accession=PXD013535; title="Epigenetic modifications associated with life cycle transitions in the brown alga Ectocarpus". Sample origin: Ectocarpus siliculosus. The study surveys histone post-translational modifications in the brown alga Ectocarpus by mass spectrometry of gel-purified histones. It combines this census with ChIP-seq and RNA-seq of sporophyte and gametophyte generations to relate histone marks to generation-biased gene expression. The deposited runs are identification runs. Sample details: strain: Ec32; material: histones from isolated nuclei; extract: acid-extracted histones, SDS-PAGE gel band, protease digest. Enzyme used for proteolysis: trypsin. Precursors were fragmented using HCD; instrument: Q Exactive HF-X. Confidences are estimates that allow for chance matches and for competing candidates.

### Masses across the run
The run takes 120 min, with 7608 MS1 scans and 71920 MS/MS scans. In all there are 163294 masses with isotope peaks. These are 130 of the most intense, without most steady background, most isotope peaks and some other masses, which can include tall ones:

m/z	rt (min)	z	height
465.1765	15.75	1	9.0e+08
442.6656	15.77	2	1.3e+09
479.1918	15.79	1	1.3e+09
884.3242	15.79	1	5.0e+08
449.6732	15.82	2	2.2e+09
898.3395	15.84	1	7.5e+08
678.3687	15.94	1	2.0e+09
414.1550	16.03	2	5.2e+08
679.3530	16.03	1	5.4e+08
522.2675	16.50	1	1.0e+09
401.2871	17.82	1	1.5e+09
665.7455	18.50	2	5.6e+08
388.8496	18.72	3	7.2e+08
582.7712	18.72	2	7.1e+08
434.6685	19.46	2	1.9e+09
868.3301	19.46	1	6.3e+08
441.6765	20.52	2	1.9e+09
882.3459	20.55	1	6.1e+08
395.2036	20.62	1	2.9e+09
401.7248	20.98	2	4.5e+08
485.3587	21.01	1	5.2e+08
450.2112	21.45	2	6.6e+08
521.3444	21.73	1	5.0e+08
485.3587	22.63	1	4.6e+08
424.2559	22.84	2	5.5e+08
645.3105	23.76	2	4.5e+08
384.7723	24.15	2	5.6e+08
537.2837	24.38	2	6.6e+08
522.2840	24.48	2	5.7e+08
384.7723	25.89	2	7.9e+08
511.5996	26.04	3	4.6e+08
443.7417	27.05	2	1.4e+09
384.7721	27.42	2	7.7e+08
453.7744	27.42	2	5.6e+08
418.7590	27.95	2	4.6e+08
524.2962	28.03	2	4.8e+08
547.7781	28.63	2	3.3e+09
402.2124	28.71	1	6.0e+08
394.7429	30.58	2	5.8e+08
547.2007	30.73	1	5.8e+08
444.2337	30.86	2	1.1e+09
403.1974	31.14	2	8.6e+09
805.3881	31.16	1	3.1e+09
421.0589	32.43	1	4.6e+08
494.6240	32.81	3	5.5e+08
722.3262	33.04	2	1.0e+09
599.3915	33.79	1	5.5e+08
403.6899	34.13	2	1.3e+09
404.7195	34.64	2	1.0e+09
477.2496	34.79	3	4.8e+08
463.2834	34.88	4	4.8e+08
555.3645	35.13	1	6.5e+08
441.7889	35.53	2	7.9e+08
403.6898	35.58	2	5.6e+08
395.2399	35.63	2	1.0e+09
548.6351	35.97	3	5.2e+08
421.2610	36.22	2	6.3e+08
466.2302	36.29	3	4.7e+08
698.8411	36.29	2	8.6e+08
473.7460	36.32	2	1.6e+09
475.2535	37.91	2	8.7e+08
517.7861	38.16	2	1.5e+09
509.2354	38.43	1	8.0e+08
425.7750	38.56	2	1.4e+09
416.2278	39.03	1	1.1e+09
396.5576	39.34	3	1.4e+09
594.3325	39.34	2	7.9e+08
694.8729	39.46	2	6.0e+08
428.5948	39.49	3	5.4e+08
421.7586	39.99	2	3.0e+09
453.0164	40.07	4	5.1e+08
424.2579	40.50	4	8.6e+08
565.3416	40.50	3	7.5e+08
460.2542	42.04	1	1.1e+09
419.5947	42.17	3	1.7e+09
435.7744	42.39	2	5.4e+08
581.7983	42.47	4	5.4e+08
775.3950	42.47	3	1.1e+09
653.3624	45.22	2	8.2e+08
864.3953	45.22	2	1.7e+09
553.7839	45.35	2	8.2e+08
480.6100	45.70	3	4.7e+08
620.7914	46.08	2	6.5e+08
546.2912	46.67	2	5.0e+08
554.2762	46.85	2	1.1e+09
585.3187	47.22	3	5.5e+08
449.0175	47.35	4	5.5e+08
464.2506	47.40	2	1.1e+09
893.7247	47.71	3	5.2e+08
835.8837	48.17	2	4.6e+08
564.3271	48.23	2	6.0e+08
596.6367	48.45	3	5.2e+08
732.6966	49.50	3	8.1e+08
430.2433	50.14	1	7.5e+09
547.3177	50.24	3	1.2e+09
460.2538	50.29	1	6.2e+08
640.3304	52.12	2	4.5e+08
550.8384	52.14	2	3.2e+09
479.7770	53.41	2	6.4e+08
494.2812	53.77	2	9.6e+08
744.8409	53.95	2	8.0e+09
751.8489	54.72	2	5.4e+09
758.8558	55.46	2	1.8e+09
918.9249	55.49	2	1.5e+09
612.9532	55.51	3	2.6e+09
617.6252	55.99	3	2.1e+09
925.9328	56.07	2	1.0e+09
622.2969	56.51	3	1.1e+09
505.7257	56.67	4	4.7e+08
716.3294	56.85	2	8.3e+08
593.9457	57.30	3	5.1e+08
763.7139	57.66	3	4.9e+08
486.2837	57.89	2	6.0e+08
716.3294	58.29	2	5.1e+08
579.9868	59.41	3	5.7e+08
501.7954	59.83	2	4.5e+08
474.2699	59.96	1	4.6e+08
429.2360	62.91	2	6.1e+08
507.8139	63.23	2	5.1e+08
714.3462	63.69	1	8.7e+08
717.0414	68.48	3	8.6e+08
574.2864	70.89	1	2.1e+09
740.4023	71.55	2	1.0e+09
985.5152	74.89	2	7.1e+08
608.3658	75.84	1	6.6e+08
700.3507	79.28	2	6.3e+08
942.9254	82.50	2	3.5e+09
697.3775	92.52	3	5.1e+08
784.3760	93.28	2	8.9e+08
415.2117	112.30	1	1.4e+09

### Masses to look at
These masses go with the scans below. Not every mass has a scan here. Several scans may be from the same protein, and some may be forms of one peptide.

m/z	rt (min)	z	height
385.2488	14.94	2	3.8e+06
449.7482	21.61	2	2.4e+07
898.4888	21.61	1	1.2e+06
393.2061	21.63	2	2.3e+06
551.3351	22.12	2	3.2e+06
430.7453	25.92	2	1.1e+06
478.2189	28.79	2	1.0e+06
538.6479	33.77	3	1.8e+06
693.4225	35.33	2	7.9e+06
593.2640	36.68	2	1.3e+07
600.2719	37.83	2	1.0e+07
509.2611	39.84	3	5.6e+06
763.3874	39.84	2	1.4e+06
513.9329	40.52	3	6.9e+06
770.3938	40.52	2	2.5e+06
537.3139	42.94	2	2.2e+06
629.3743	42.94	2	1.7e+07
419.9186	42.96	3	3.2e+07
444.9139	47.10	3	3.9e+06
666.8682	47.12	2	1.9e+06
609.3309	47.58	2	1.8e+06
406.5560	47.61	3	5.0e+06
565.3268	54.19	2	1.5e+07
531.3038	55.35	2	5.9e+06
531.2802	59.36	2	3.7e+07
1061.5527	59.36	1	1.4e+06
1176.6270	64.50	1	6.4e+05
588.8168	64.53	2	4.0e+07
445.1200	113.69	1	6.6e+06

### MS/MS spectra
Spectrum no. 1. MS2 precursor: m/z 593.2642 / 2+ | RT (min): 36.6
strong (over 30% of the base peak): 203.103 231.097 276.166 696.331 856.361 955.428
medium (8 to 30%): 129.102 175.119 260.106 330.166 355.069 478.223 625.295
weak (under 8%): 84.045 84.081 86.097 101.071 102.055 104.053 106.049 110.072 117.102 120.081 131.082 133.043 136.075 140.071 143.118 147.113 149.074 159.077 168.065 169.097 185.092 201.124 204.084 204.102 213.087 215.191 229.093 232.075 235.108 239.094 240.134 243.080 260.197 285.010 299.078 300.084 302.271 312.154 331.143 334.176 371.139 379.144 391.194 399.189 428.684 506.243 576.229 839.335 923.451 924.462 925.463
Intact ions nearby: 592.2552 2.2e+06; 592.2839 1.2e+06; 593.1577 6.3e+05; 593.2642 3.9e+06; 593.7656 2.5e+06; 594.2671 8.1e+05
Candidates, best first:
  TEVC[+57.0215]AFSDTR (99%)
Fragment annotation: y1 = 175.119, y2 = 276.166, y3 = 391.194, y4 = 478.223, y5 = 625.295, y6 = 696.331, y7 = 856.361, y7^2 = 428.684, y8 = 955.428, b2 = 231.097, b3 = 330.166, y7-NH3 = 839.335, b2-H2O = 213.087, b3-H2O = 312.154, a2 = 203.103, int C[+57.0215]A = 232.075, int FS = 235.108, int VC[+57.0215] = 260.106, int VC[+57.0215]A = 331.143, int C[+57.0215]AF = 379.144, imm E-H2O = 84.045, imm E = 102.055, imm F = 120.081, imm C(cam) = 133.043

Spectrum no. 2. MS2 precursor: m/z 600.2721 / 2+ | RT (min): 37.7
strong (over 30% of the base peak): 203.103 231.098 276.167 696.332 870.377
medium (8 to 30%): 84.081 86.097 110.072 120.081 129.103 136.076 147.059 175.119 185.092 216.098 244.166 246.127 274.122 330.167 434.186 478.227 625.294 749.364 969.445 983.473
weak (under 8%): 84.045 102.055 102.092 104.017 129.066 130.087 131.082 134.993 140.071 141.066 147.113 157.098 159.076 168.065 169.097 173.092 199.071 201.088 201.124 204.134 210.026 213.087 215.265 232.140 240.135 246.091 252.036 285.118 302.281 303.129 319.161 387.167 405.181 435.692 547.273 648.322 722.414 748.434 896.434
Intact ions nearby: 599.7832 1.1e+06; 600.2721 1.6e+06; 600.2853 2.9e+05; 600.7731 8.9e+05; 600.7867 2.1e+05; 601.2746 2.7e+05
Compared with scan 1, the neutral mass is about 14.02 Da heavier. The peaks in common include that scan's b2, b3, y1, y2, y4, y5 and y6. Moved by the same mass, divided by the ion's charge: scan 1's y7 to 870.377, y7^2 to 435.692, y8 to 969.445.
Candidates, best first:
  TEVC[+71.0371]AFSDTR (90%)
Fragment annotation: y1 = 175.119, y2 = 276.167, y4 = 478.227, y5 = 625.294, y6 = 696.332, y7 = 870.377, y7^2 = 435.692, y8 = 969.445, b2 = 231.098, b3 = 330.167, b2-H2O = 213.087, a2 = 203.103, int C[+71.0371]A = 246.091, int VC[+71.0371]-CO = 246.127, int VC[+71.0371] = 274.122, imm E-H2O = 84.045, imm E = 102.055, imm F = 120.081

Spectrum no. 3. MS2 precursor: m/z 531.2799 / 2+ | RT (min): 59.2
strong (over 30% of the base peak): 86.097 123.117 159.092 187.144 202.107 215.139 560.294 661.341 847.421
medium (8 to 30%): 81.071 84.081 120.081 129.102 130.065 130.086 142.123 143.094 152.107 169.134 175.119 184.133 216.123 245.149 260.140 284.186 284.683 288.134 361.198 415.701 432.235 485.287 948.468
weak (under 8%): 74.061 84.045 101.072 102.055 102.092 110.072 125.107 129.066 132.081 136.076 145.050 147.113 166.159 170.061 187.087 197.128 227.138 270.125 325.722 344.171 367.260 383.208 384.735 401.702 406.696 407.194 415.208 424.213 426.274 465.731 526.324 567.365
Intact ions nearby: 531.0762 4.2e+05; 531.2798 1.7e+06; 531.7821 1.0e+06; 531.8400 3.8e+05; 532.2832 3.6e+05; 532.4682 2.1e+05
Candidates, best first:
  LTWTQAWR (99%)
Fragment annotation: y1 = 175.119, y2 = 361.198, y3 = 432.235, y4 = 560.294, y5 = 661.341, y6 = 847.421, y6^2 = 424.213, y7 = 948.468, b2 = 215.139, y2-NH3 = 344.171, y3-NH3 = 415.208, y6-NH3^2 = 415.701, y7-H2O^2 = 465.731, b2-H2O = 197.128, b3-H2O = 383.208, a2 = 187.144, int TW-CO = 260.140, int TW-H2O = 270.125, int TW = 288.134, imm T = 74.061, imm Q-NH3 = 84.045, imm L/I = 86.097, imm Q = 101.072, imm W = 159.092

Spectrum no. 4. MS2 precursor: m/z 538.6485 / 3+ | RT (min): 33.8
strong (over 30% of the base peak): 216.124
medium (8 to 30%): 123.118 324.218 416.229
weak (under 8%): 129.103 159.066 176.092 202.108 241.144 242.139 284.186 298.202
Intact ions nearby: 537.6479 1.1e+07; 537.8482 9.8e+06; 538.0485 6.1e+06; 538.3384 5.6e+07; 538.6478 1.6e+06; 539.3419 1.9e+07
Candidates, best first:
  KKPAKLTWTQAWR (60%)
Fragment annotation: b2^2 = 129.103

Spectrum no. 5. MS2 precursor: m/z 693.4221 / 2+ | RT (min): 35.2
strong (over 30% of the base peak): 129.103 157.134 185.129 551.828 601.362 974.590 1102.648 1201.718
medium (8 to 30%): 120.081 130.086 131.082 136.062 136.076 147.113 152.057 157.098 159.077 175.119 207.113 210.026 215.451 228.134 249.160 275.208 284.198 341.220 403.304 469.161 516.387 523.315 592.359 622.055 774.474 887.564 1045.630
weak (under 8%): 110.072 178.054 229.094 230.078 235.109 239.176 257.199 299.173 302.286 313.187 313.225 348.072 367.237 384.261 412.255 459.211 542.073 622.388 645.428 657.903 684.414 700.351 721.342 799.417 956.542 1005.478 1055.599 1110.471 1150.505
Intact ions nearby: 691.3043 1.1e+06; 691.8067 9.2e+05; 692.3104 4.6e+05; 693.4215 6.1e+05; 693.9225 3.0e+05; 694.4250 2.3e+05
Candidates, best first:
  AIVGASLEEIKKK (99%)
Fragment annotation: y1 = 147.113, y2 = 275.208, y3 = 403.304, y4 = 516.387, y5 = 645.428, y6 = 774.474, y7 = 887.564, y8 = 974.590, y9 = 1045.630, y9^2 = 523.315, y10 = 1102.648, y10^2 = 551.828, y11 = 1201.718, y11^2 = 601.362, y12^2 = 657.903, b2 = 185.129, b3 = 284.198, b4 = 341.220, b5 = 412.255, y1-H2O = 129.103, y1-NH3 = 130.086, y2-H2O = 257.199, y11-H2O^2 = 592.359, a2 = 157.134, a4 = 313.225, a5 = 384.261, prec-H2O^2 = 684.414, int AS-CO = 131.082, int VG = 157.098, int AS = 159.077, int VGA = 228.134, int SLEE = 459.211

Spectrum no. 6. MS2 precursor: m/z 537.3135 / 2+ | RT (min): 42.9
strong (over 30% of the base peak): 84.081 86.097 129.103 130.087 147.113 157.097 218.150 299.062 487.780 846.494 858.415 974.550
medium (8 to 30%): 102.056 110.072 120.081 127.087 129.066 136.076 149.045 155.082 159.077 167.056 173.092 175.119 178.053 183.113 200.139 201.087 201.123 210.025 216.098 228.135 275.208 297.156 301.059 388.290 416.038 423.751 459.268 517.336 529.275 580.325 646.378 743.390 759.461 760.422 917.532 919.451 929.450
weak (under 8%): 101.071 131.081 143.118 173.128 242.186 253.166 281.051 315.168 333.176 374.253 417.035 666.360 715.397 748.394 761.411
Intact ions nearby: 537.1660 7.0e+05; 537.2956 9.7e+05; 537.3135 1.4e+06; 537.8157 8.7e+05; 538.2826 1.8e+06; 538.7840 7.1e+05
Candidates, best first:
  VGASLEEIKK (99%)
Fragment annotation: y1 = 147.113, y2 = 275.208, y3 = 388.290, y4 = 517.336, y5 = 646.378, y6 = 759.461, y7 = 846.494, y7^2 = 423.751, y8 = 917.532, y8^2 = 459.268, y9 = 974.550, y9^2 = 487.780, b2 = 157.097, b3 = 228.135, b4 = 315.168, y1-NH3 = 130.087, b4-H2O = 297.156, a2 = 129.103, a3 = 200.139, int GA-CO = 101.071, int GA = 129.066, int AS-CO = 131.081, int AS = 159.077, int SL-CO = 173.128, int SL-H2O = 183.113, int SL = 201.123, int GAS = 216.098, int IK = 242.186, imm K-NH3 = 84.081, imm L/I = 86.097, imm E = 102.056

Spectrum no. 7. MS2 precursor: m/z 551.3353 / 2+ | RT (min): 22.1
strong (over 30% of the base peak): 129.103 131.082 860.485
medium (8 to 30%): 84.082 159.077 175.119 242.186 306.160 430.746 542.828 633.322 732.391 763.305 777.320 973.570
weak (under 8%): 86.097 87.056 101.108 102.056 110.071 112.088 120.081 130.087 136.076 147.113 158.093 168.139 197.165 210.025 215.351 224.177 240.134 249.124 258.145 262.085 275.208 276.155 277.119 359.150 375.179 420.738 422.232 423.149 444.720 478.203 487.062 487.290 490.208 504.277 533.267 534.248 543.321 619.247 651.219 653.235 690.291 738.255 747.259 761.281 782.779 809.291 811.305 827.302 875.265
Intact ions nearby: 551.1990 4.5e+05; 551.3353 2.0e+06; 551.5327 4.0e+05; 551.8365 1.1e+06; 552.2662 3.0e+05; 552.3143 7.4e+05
Candidates, best first:
  KIKVEEVTR (99%)
Fragment annotation: y1 = 175.119, y4 = 504.277, y5 = 633.322, y6 = 732.391, y7 = 860.485, y7^2 = 430.746, y8 = 973.570, y8^2 = 487.290, b2 = 242.186, y1-NH3 = 158.093, y7-NH3^2 = 422.232, b2-H2O = 224.177, a1 = 101.108, prec-NH3^2 = 542.828, imm K-NH3 = 84.082, imm L/I = 86.097, imm E = 102.056, imm R-NH3 = 112.088

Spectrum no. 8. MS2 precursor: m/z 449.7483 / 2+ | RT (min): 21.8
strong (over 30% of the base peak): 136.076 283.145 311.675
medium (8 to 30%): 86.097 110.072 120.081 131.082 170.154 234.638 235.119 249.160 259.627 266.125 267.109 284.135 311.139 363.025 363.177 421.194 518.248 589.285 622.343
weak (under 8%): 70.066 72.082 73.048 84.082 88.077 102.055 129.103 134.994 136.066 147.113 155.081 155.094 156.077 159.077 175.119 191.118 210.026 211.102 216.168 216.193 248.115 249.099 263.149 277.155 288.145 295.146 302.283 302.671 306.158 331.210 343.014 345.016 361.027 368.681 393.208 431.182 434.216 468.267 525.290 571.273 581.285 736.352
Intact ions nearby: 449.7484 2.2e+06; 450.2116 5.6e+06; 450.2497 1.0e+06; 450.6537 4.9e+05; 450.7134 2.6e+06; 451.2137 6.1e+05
Candidates, best first:
  IYPGHGVR (98%)
Fragment annotation: y1 = 175.119, y3 = 331.210, y4 = 468.267, y4^2 = 234.638, y5 = 525.290, y5^2 = 263.149, y6 = 622.343, y6^2 = 311.675, y7^2 = 393.208, b2 = 277.155, a2 = 249.160, int PG = 155.081, imm P = 70.066, imm V = 72.082, imm L/I = 86.097, imm H = 110.072, imm Y = 136.076

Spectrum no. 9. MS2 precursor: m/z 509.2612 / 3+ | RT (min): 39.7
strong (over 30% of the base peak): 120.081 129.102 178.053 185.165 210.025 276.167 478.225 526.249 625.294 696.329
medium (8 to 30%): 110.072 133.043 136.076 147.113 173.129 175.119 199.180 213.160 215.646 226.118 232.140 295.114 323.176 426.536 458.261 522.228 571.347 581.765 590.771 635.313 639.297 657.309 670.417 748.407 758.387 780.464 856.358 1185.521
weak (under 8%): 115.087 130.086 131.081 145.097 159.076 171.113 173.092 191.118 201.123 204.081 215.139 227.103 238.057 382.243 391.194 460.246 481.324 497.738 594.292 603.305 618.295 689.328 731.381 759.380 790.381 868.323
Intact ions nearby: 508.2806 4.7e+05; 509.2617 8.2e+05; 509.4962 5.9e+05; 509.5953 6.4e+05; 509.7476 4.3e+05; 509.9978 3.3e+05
Relative to scan 1, the neutral mass is about 340.25 Da heavier. Shared peaks include scan 1's y1, y2, y3, y4, y5, y6 and y7. Moved by the same mass: that scan's b2 to 571.347 (b5 here), b3 to 670.417 (b6 here).
Candidates, best first:
  VIKTEVC[+57.0215]AFSDTR (99%)
Fragment annotation: y1 = 175.119, y2 = 276.167, y3 = 391.194, y4 = 478.225, y5 = 625.294, y6 = 696.329, y7 = 856.358, y10 = 1185.521, y11^2 = 657.309, b2 = 213.160, b5 = 571.347, b6 = 670.417, a2 = 185.165, int KTEV = 458.261, imm F = 120.081, imm C(cam) = 133.043

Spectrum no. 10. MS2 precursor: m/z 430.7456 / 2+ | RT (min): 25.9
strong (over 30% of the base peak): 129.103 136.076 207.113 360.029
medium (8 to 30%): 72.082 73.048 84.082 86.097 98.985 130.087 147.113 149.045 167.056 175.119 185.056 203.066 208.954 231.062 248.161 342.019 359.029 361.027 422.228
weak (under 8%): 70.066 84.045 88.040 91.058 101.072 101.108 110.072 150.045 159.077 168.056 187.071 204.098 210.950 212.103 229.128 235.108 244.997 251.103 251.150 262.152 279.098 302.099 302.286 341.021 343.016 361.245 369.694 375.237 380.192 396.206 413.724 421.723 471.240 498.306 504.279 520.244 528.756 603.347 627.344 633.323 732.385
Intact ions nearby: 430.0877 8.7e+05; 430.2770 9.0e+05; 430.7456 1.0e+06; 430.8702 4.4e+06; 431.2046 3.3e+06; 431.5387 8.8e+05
Against scan 7, the neutral mass is about 241.18 Da lighter. Recurring here: scan 7's y1, y4, y5 and y6.
Candidates, best first:
  KVEEVTR (80%)
Fragment annotation: y1 = 175.119, y3 = 375.237, y4 = 504.279, y5 = 633.323, y6 = 732.385, a1 = 101.108, imm V = 72.082, imm E-H2O = 84.045, imm K-NH3 = 84.082

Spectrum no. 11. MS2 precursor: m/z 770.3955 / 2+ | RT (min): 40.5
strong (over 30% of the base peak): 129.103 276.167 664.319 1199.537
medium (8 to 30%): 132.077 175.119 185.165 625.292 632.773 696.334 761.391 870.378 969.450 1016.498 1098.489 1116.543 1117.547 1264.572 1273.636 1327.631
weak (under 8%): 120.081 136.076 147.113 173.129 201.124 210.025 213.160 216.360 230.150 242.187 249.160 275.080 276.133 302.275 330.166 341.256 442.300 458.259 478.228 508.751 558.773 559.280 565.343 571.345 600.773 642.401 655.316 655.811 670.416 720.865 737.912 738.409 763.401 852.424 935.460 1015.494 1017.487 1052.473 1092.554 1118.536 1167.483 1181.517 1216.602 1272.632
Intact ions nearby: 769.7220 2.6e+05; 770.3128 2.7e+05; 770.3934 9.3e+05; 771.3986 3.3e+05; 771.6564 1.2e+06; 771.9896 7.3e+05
Against scan 9, the neutral mass is about 14.01 Da heavier. The peaks in common include scan 9's b2, b5, b6, y1 and y2. Moved by the same mass, divided by the ion's charge: that scan's y7 to 870.378, y10 to 1199.537, y11^2 to 664.319.
Candidates, best first:
  VIKTEVC[+57.0215]AFSD[+14.0157]TR (98%)
Fragment annotation: y1 = 175.119, y2 = 276.167, y7 = 870.378, y8 = 969.450, y9 = 1098.489, y10 = 1199.537, y11 = 1327.631, y11^2 = 664.319, y12^2 = 720.865, b2 = 213.160, b3 = 341.256, b4 = 442.300, b5 = 571.345, b6 = 670.416, y10-H2O = 1181.517, y11-H2O^2 = 655.316, y11-NH3^2 = 655.811, a2 = 185.165, prec-H2O^2 = 761.391, int KT = 230.150, int IK = 242.187, int TEV = 330.166, int KTEV = 458.259, imm F = 120.081

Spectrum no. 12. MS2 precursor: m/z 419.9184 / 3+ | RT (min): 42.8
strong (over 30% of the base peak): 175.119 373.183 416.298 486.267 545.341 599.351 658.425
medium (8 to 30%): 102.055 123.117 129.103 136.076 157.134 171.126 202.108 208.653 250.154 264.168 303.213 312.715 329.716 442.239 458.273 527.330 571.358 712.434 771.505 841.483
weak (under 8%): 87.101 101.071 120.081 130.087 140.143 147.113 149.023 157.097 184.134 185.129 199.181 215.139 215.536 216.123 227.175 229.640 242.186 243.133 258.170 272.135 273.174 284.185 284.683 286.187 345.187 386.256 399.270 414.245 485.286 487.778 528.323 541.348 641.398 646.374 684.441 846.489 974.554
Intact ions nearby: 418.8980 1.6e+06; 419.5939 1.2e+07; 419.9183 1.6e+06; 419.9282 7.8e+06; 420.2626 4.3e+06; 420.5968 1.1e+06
Compared with scan 5, the neutral mass is about 128.10 Da lighter. Recurring here: scan 5's b2 and y1. Shifted by that mass, divided by the ion's charge: scan 5's y6 to 646.374 (y5 here), y8 to 846.489 (y7 here), y10 to 974.554 (y9 here), y10^2 to 487.778 (y9^2 here).
Candidates, best first:
  AIVGASLEEIKK (90%)
Fragment annotation: y1 = 147.113, y5 = 646.374, y7 = 846.489, y9 = 974.554, y9^2 = 487.778, b2 = 185.129, y1-H2O = 129.103, y1-NH3 = 130.087, a2 = 157.134, prec-NH3^3 = 414.245, imm E = 102.055
Likely co-fragmented peptide: RDTLLLELKR [z=3] - y1 = 175.119, b2 = 272.135, y2 = 303.213, b3 = 373.183, y3 = 416.298, b4 = 486.267, y4 = 545.341, b5 = 599.351, y5 = 658.425, b6 = 712.434, y6 = 771.505

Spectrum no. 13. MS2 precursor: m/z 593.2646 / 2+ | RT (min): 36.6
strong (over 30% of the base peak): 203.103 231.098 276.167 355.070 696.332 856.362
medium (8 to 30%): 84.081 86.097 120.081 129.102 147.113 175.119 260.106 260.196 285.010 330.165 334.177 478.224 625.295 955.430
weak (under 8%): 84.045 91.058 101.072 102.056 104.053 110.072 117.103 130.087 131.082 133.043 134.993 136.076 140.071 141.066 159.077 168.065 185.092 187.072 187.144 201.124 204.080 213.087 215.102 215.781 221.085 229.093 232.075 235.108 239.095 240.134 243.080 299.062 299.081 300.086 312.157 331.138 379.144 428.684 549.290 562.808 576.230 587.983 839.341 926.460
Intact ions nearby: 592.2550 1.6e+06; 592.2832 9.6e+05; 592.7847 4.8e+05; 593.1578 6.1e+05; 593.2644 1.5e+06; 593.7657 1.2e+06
The same precursor as scan 1 and at about the same time. Recurring here: scan 1's y1, y2, y4, y5, y6, y7, y7^2 and y8.
Candidates, best first:
  TEVC[+57.0215]AFSDTR (99%)
Fragment annotation: y1 = 175.119, y2 = 276.167, y4 = 478.224, y5 = 625.295, y6 = 696.332, y7 = 856.362, y7^2 = 428.684, y8 = 955.430, b2 = 231.098, b3 = 330.165, y7-NH3 = 839.341, b2-H2O = 213.087, b3-H2O = 312.157, a2 = 203.103, int C[+57.0215]A-CO = 204.080, int C[+57.0215]A = 232.075, int FS = 235.108, int VC[+57.0215] = 260.106, int C[+57.0215]AF = 379.144, imm E-H2O = 84.045, imm E = 102.056, imm F = 120.081, imm C(cam) = 133.043

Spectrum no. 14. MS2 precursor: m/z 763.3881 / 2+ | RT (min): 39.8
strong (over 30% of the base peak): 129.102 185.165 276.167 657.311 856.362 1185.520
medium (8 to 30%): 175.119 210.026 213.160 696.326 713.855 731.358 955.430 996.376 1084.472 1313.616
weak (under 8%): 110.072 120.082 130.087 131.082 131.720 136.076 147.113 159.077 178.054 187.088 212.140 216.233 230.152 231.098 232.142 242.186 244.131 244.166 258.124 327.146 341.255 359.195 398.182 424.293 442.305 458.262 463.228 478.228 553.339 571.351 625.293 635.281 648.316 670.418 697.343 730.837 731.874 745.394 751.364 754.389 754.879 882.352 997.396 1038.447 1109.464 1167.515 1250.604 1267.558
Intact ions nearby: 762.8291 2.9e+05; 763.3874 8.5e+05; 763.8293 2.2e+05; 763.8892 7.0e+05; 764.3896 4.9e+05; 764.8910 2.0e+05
The same neutral mass as scan 9, at another charge and at about the same time. The peaks in common include scan 9's y1, y2, y4, y5, y6, y7, y10 and y11^2.
Candidates, best first:
  VIKTEVC[+57.0215]AFSDTR (99%)
Fragment annotation: y1 = 175.119, y2 = 276.167, y4 = 478.228, y5 = 625.293, y6 = 696.326, y7 = 856.362, y8 = 955.430, y9 = 1084.472, y10 = 1185.520, y11 = 1313.616, y11^2 = 657.311, y12^2 = 713.855, b2 = 213.160, b3 = 341.255, b4 = 442.305, b5 = 571.351, b6 = 670.418, b11 = 1250.604, y10-H2O = 1167.515, b4-H2O = 424.293, b5-H2O = 553.339, a2 = 185.165, prec-H2O^2 = 754.389, prec-NH3^2 = 754.879, int KT-H2O = 212.140, int KT = 230.152, int TE = 231.098, int IK = 242.186, int KTE = 359.195, int KTEV = 458.262, imm F = 120.082

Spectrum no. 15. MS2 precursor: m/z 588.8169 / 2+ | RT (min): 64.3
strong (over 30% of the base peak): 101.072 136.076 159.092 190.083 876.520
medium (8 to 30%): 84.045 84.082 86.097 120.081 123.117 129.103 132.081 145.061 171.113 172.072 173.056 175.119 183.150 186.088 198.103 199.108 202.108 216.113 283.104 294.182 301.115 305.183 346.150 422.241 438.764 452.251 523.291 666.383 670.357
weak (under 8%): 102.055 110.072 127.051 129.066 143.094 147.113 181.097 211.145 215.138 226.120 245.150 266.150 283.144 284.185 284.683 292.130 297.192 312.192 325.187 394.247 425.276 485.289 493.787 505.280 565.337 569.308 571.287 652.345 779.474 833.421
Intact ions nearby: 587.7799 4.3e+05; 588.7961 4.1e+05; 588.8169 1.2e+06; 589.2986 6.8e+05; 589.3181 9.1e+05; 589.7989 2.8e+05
Candidates, best first:
  DGQPITLFSAK (99%)
Fragment annotation: y1 = 147.113, y3 = 305.183, y4 = 452.251, y5 = 565.337, y6 = 666.383, y7 = 779.474, y8 = 876.520, y8^2 = 438.764, b2 = 173.056, b3 = 301.115, y1-H2O = 129.103, y9-H2O^2 = 493.787, b3-H2O = 283.104, a2 = 145.061, int PIT-H2O = 294.182, int PIT = 312.192, int PITL = 425.276, imm Q-NH3 = 84.045, imm K-NH3 = 84.082, imm L/I = 86.097, imm Q = 101.072, imm F = 120.081

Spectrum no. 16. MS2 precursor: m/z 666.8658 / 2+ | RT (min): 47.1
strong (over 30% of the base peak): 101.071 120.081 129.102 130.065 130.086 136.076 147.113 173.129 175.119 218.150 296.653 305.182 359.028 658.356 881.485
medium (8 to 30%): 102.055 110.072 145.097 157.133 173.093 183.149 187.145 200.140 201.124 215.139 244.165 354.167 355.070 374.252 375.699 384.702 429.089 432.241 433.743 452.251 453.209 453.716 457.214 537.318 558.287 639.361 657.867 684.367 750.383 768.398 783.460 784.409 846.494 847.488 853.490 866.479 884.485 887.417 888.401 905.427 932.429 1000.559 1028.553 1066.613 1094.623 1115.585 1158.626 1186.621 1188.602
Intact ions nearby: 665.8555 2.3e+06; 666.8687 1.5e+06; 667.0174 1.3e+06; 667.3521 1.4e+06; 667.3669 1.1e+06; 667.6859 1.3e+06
Relative to scan 15, the neutral mass is about 156.10 Da heavier. The peaks in common include that scan's y1, y3 and y4. Shifted by that mass: that scan's b3 to 457.214 (b4 here).
Candidates, best first:
  RDGQPITLFSAK (99%)
Fragment annotation: y1 = 147.113, y2 = 218.150, y3 = 305.182, y4 = 452.251, b4 = 457.214, b7 = 768.398, b7^2 = 384.702, b8 = 881.485, b9 = 1028.553, b10 = 1115.585, b11 = 1186.621, y1-H2O = 129.102, y1-NH3 = 130.086, y2-H2O = 200.140, y2-NH3 = 201.124, y11-H2O = 1158.626, b7-H2O = 750.383, b7-H2O^2 = 375.699, b8-H2O^2 = 432.241, a8 = 853.490, a9 = 1000.559, prec-H2O^2 = 657.867, prec-NH3^2 = 658.356, int IT-CO = 187.145, int IT = 215.139, imm Q = 101.071, imm F = 120.081
Likely co-fragmented peptide: IGRIEDVTPIPTDC[+57.0215]TRR [z=3] - y1 = 175.119, b6 = 684.367, b8 = 884.485, y7 = 905.427, b10 = 1094.623

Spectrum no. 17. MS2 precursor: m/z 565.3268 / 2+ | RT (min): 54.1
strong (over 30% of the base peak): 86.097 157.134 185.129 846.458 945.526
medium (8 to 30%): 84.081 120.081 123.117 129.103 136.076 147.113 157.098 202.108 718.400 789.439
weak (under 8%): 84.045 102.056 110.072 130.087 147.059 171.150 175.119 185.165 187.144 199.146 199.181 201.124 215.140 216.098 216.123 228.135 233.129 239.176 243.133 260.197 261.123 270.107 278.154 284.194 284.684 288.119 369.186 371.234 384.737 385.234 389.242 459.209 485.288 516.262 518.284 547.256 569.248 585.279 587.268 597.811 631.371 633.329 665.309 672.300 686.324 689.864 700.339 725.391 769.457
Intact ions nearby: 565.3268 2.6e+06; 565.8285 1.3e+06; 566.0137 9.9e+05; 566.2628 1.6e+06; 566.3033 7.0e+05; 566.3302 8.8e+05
Compared with scan 12, this peptide measures about 128.09 Da lighter. The peaks in common include scan 12's b2 and y1. Shifted by that mass: scan 12's y5 to 518.284 (y4 here), y7 to 718.400 (y6 here), y9 to 846.458 (y8 here).
Candidates, best first:
  AIVGASLEEIK (99%)
Fragment annotation: y1 = 147.113, y2 = 260.197, y3 = 389.242, y4 = 518.284, y5 = 631.371, y6 = 718.400, y7 = 789.439, y8 = 846.458, y9 = 945.526, b2 = 185.129, y1-H2O = 129.103, y1-NH3 = 130.087, y3-H2O = 371.234, a2 = 157.134, int VG = 157.098, int SL = 201.124, int LE-CO = 215.140, int GAS = 216.098, int VGA = 228.135, int LE = 243.133, int SLEE = 459.209, imm E-H2O = 84.045, imm K-NH3 = 84.081, imm L/I = 86.097, imm E = 102.056

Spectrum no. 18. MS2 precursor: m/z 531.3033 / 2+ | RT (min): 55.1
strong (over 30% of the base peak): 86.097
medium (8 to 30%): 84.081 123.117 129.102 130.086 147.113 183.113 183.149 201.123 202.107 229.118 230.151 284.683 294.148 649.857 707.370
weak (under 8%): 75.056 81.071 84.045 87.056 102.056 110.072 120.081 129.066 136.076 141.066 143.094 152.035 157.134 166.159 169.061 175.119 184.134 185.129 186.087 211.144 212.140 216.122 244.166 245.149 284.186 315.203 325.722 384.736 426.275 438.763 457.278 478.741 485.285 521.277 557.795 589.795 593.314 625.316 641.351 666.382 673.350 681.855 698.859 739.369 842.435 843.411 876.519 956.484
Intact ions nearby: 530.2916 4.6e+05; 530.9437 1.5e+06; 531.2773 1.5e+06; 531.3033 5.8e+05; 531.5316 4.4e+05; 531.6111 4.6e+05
Candidates, best first: no reliable match

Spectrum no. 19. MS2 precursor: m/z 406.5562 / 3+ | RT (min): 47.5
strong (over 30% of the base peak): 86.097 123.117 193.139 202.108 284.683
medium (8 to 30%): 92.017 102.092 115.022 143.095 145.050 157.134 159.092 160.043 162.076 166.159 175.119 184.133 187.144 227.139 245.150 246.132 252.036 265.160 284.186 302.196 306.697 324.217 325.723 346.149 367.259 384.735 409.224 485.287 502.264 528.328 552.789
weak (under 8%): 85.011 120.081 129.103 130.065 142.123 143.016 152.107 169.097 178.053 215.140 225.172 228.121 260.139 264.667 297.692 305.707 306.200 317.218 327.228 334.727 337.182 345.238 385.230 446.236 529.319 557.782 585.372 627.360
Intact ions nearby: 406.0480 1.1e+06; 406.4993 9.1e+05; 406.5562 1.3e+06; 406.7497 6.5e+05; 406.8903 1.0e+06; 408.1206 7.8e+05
Candidates, best first:
  LTWTQAWRR (95%)
Fragment annotation: y1 = 175.119, y6^2 = 409.224, y8^2 = 552.789, b2 = 215.140, b4 = 502.264, a2 = 187.144, imm L/I = 86.097, imm W = 159.092

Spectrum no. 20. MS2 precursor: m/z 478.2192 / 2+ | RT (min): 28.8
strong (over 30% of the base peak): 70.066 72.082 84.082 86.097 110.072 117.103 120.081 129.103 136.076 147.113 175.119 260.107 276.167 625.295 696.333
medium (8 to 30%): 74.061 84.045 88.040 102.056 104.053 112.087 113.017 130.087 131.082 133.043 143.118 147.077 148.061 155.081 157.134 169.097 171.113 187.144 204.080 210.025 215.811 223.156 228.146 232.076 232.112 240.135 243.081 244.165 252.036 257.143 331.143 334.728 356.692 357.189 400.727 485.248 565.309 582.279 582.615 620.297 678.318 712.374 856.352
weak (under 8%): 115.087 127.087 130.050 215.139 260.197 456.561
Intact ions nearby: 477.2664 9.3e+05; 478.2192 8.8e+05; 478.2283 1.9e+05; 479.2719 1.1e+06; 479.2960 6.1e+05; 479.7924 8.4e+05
Against scan 1, this peptide measures about 230.09 Da lighter. Shared peaks include scan 1's y1, y2, y5 and y6.
Candidates, best first:
  VC[+57.0215]AFSDTR (98%)
Fragment annotation: y1 = 175.119, y2 = 276.167, y5 = 625.295, y6 = 696.333, b2 = 260.107, b3 = 331.143, y6-H2O = 678.318, a2 = 232.112, imm V = 72.082, imm T = 74.061, imm D = 88.040, imm R-NH3 = 112.087, imm F = 120.081, imm C(cam) = 133.043

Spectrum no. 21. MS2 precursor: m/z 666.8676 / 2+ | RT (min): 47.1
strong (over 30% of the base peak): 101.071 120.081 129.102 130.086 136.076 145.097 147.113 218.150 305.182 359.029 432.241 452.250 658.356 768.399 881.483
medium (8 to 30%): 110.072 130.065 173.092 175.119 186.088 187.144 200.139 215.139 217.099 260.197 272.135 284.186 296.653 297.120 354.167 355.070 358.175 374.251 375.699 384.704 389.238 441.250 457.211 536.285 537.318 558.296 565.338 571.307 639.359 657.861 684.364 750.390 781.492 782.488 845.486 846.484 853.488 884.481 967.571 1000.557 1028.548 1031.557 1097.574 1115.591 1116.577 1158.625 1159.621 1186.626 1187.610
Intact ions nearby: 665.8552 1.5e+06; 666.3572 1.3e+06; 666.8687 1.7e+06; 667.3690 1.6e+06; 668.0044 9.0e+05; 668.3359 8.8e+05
Same precursor as scan 16 and at about the same time. Shared peaks include that scan's b8, b9, b10, b11, y1, y2, y3 and y4.
Candidates, best first:
  RDGQPITLFSAK (99%)
Fragment annotation: y1 = 147.113, y2 = 218.150, y3 = 305.182, y4 = 452.250, y5 = 565.338, b2 = 272.135, b4 = 457.211, b7 = 768.399, b7^2 = 384.704, b8 = 881.483, b8^2 = 441.250, b9 = 1028.548, b10 = 1115.591, b10^2 = 558.296, b11 = 1186.626, y1-H2O = 129.102, y1-NH3 = 130.086, y2-H2O = 200.139, y11-H2O = 1158.625, b7-H2O = 750.390, b7-H2O^2 = 375.699, b8-H2O^2 = 432.241, b10-H2O = 1097.574, a8 = 853.488, a9 = 1000.557, prec-H2O^2 = 657.861, prec-NH3^2 = 658.356, int GQ = 186.088, int IT-CO = 187.144, int IT = 215.139, imm Q = 101.071, imm F = 120.081, y11-H2O M+1 = 1159.621

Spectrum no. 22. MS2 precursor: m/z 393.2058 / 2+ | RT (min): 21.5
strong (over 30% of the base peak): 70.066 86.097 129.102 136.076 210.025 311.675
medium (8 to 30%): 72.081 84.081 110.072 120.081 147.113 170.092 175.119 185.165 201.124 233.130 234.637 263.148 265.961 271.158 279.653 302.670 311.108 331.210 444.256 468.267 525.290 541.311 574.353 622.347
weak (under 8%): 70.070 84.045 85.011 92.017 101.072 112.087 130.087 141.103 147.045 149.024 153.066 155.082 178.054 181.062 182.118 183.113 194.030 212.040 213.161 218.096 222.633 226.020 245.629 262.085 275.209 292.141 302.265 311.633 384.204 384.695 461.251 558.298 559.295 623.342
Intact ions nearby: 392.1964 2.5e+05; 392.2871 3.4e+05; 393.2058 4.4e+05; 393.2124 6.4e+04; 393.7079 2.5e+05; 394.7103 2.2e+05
Against scan 8, the neutral mass is about 113.08 Da lighter. The two peak together, so the shorter may have broken off the longer in the ion source. The peaks in common include scan 8's y1, y3, y4, y4^2, y5, y5^2, y6 and y6^2.
Candidates, best first:
  YPGHGVR (98%)
Fragment annotation: y1 = 175.119, y3 = 331.210, y4 = 468.267, y4^2 = 234.637, y5 = 525.290, y5^2 = 263.148, y6 = 622.347, y6^2 = 311.675, a2 = 233.130, prec-H2O^2 = 384.204, prec-NH3^2 = 384.695, int PG = 155.082, int PGH = 292.141, imm P = 70.066, imm V = 72.081, imm H = 110.072, imm R-NH3 = 112.087, imm Y = 136.076

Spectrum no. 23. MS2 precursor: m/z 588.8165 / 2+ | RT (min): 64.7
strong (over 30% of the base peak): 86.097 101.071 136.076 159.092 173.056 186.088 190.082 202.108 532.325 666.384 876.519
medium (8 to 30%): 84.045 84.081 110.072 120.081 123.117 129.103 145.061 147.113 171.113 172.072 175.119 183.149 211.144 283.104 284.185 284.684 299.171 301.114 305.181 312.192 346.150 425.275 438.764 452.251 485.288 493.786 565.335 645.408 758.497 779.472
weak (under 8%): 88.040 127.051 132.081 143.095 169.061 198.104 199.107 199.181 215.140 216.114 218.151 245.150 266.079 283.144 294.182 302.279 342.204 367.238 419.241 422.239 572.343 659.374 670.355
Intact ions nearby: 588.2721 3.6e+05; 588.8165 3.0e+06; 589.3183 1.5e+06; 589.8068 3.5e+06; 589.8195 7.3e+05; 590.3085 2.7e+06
The same precursor as scan 15 and at about the same time. Recurring here: that scan's y1, y3, y4, y5, y6, y7, y8 and y8^2.
Candidates, best first:
  DGQPITLFSAK (99%)
Fragment annotation: y1 = 147.113, y2 = 218.151, y3 = 305.181, y4 = 452.251, y5 = 565.335, y6 = 666.384, y7 = 779.472, y8 = 876.519, y8^2 = 438.764, b2 = 173.056, b3 = 301.114, y1-H2O = 129.103, y9-H2O^2 = 493.786, b3-H2O = 283.104, a1 = 88.040, a2 = 145.061, int PIT-H2O = 294.182, int PIT = 312.192, int PITL = 425.275, int PITLF = 572.343, int PITLFS = 659.374, imm Q-NH3 = 84.045, imm K-NH3 = 84.081, imm L/I = 86.097, imm Q = 101.071, imm F = 120.081

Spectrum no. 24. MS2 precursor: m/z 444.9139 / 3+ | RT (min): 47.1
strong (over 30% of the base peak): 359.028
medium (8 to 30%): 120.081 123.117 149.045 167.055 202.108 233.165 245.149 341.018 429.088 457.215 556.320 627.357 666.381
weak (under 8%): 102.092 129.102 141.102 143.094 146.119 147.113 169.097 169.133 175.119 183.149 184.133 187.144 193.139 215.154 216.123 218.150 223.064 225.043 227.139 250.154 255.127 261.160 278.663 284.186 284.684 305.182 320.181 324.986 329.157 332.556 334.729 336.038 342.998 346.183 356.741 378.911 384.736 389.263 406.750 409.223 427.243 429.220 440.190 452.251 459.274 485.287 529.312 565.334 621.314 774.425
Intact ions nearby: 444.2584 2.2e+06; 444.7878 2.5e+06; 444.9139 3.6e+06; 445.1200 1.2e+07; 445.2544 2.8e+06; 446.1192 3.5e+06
Same neutral mass as scan 21, at another charge and at about the same time. Recurring here: scan 21's b4, y1, y2, y3, y4 and y5.
Candidates, best first:
  RDGQPITLFSAK (90%)
Fragment annotation: y1 = 147.113, y2 = 218.150, y3 = 305.182, y4 = 452.251, y5 = 565.334, y6 = 666.381, b3 = 329.157, b4 = 457.215, y1-H2O = 129.102, b4-NH3 = 440.190, a4 = 429.220, imm F = 120.081

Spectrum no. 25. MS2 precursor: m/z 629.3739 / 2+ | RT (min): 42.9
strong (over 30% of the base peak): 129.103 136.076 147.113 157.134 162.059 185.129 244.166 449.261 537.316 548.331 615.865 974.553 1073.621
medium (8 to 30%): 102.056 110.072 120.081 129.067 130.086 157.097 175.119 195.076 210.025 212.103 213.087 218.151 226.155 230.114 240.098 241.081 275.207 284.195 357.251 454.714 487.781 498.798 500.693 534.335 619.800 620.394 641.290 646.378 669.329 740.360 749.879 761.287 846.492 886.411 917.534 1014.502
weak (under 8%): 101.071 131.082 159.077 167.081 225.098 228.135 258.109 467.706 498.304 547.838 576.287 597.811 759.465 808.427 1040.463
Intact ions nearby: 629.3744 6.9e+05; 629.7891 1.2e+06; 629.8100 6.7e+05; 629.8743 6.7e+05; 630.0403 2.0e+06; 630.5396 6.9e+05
Same neutral mass as scan 12, at another charge and at about the same time. Recurring here: scan 12's b2, y1, y5, y7, y9 and y9^2.
Candidates, best first:
  AIVGASLEEIKK (99%)
Fragment annotation: y1 = 147.113, y2 = 275.207, y5 = 646.378, y6 = 759.465, y7 = 846.492, y8 = 917.534, y9 = 974.553, y9^2 = 487.781, y10 = 1073.621, y10^2 = 537.316, b2 = 185.129, b3 = 284.195, y1-H2O = 129.103, y1-NH3 = 130.086, a2 = 157.134, int VGA = 228.135, imm E = 102.056

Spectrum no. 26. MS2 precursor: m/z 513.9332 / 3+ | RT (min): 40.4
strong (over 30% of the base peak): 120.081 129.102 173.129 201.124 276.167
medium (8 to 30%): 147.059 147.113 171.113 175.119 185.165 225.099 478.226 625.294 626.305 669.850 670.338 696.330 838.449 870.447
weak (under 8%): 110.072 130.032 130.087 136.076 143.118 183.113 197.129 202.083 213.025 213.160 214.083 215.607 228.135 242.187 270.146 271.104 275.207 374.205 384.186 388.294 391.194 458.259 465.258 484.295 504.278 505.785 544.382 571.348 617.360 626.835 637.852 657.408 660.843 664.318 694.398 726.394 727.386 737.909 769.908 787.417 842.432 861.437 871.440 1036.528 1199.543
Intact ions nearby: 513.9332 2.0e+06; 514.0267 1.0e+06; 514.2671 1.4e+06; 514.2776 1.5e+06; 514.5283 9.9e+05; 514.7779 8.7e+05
The same neutral mass as scan 11, at another charge and at about the same time. A modification may sit on another residue here, which would move the fragments between the two sites. Shared peaks include that scan's b2, y1, y2 and y11^2.
Candidates, best first:
  VIK[+14.0157]TEVC[+57.0215]AFSDTR (98%)
Fragment annotation: y1 = 175.119, y2 = 276.167, y3 = 391.194, y4 = 478.226, y5 = 625.294, y6 = 696.330, y11^2 = 664.318, b2 = 213.160, a2 = 185.165, imm F = 120.081

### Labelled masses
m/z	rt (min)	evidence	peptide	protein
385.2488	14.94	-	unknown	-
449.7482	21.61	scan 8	IYPGHGVR	Large ribosomal subunit protein eL24-related N-terminal domain-containing protein (D7FJT2)
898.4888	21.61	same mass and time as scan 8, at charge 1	IYPGHGVR	Large ribosomal subunit protein eL24-related N-terminal domain-containing protein (D7FJT2)
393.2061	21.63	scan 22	YPGHGVR	Large ribosomal subunit protein eL24-related N-terminal domain-containing protein (D7FJT2)
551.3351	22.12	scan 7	KIKVEEVTR	Large ribosomal subunit protein eL24-related N-terminal domain-containing protein (D7FJT2)
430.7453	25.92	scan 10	KVEEVTR (uncertain)	Large ribosomal subunit protein eL24-related N-terminal domain-containing protein (D7FJT2), if the peptide is right
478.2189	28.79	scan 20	VC[+57.0215]AFSDTR	Large ribosomal subunit protein eL24-related N-terminal domain-containing protein (D7FJT2)
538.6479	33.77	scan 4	KKPAKLTWTQAWR (uncertain)	Large ribosomal subunit protein eL24-related N-terminal domain-containing protein (D7FJT2), if the peptide is right
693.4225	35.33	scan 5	AIVGASLEEIKKK	Large ribosomal subunit protein eL24-related N-terminal domain-containing protein (D7FJT2)
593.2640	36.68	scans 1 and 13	TEVC[+57.0215]AFSDTR	Large ribosomal subunit protein eL24-related N-terminal domain-containing protein (D7FJT2)
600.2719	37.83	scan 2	TEVC[+71.0371]AFSDTR	Large ribosomal subunit protein eL24-related N-terminal domain-containing protein (D7FJT2)
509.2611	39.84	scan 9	VIKTEVC[+57.0215]AFSDTR	Large ribosomal subunit protein eL24-related N-terminal domain-containing protein (D7FJT2)
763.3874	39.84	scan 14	VIKTEVC[+57.0215]AFSDTR	Large ribosomal subunit protein eL24-related N-terminal domain-containing protein (D7FJT2)
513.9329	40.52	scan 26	VIK[+14.0157]TEVC[+57.0215]AFSDTR	Large ribosomal subunit protein eL24-related N-terminal domain-containing protein (D7FJT2)
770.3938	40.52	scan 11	VIKTEVC[+57.0215]AFSD[+14.0157]TR	Large ribosomal subunit protein eL24-related N-terminal domain-containing protein (D7FJT2)
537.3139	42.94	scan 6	VGASLEEIKK	Large ribosomal subunit protein eL24-related N-terminal domain-containing protein (D7FJT2)
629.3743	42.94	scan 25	AIVGASLEEIKK	Large ribosomal subunit protein eL24-related N-terminal domain-containing protein (D7FJT2)
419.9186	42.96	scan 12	AIVGASLEEIKK	Large ribosomal subunit protein eL24-related N-terminal domain-containing protein (D7FJT2)
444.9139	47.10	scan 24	RDGQPITLFSAK	Large ribosomal subunit protein eL24-related N-terminal domain-containing protein (D7FJT2)
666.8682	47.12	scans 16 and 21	RDGQPITLFSAK	Large ribosomal subunit protein eL24-related N-terminal domain-containing protein (D7FJT2)
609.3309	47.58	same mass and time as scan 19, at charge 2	LTWTQAWRR	Large ribosomal subunit protein eL24-related N-terminal domain-containing protein (D7FJT2)
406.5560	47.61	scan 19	LTWTQAWRR	Large ribosomal subunit protein eL24-related N-terminal domain-containing protein (D7FJT2)
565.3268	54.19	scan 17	AIVGASLEEIK	Large ribosomal subunit protein eL24-related N-terminal domain-containing protein (D7FJT2)
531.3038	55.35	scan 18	unknown	-
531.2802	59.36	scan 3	LTWTQAWR	Large ribosomal subunit protein eL24-related N-terminal domain-containing protein (D7FJT2)
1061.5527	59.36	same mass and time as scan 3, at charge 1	LTWTQAWR	Large ribosomal subunit protein eL24-related N-terminal domain-containing protein (D7FJT2)
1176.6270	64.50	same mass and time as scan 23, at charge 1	DGQPITLFSAK	Large ribosomal subunit protein eL24-related N-terminal domain-containing protein (D7FJT2)
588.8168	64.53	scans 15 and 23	DGQPITLFSAK	Large ribosomal subunit protein eL24-related N-terminal domain-containing protein (D7FJT2)
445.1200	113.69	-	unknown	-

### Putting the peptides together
- Scans 1, 2, 3, 5, 6, 7, 8, 9, 11, 12, 13, 14, 15, 16, 17, 19, 20, 21, 22, 23, 24, 25 and 26: 14 peptides of Large ribosomal subunit protein eL24-related N-terminal domain-containing protein (Esi_0136_0063, D7FJT2). These scans cover residues 2-22, 26-37, 51-59, 63-71 and 83-95 of its 153 residues. Scans 4 and 10 may belong here too.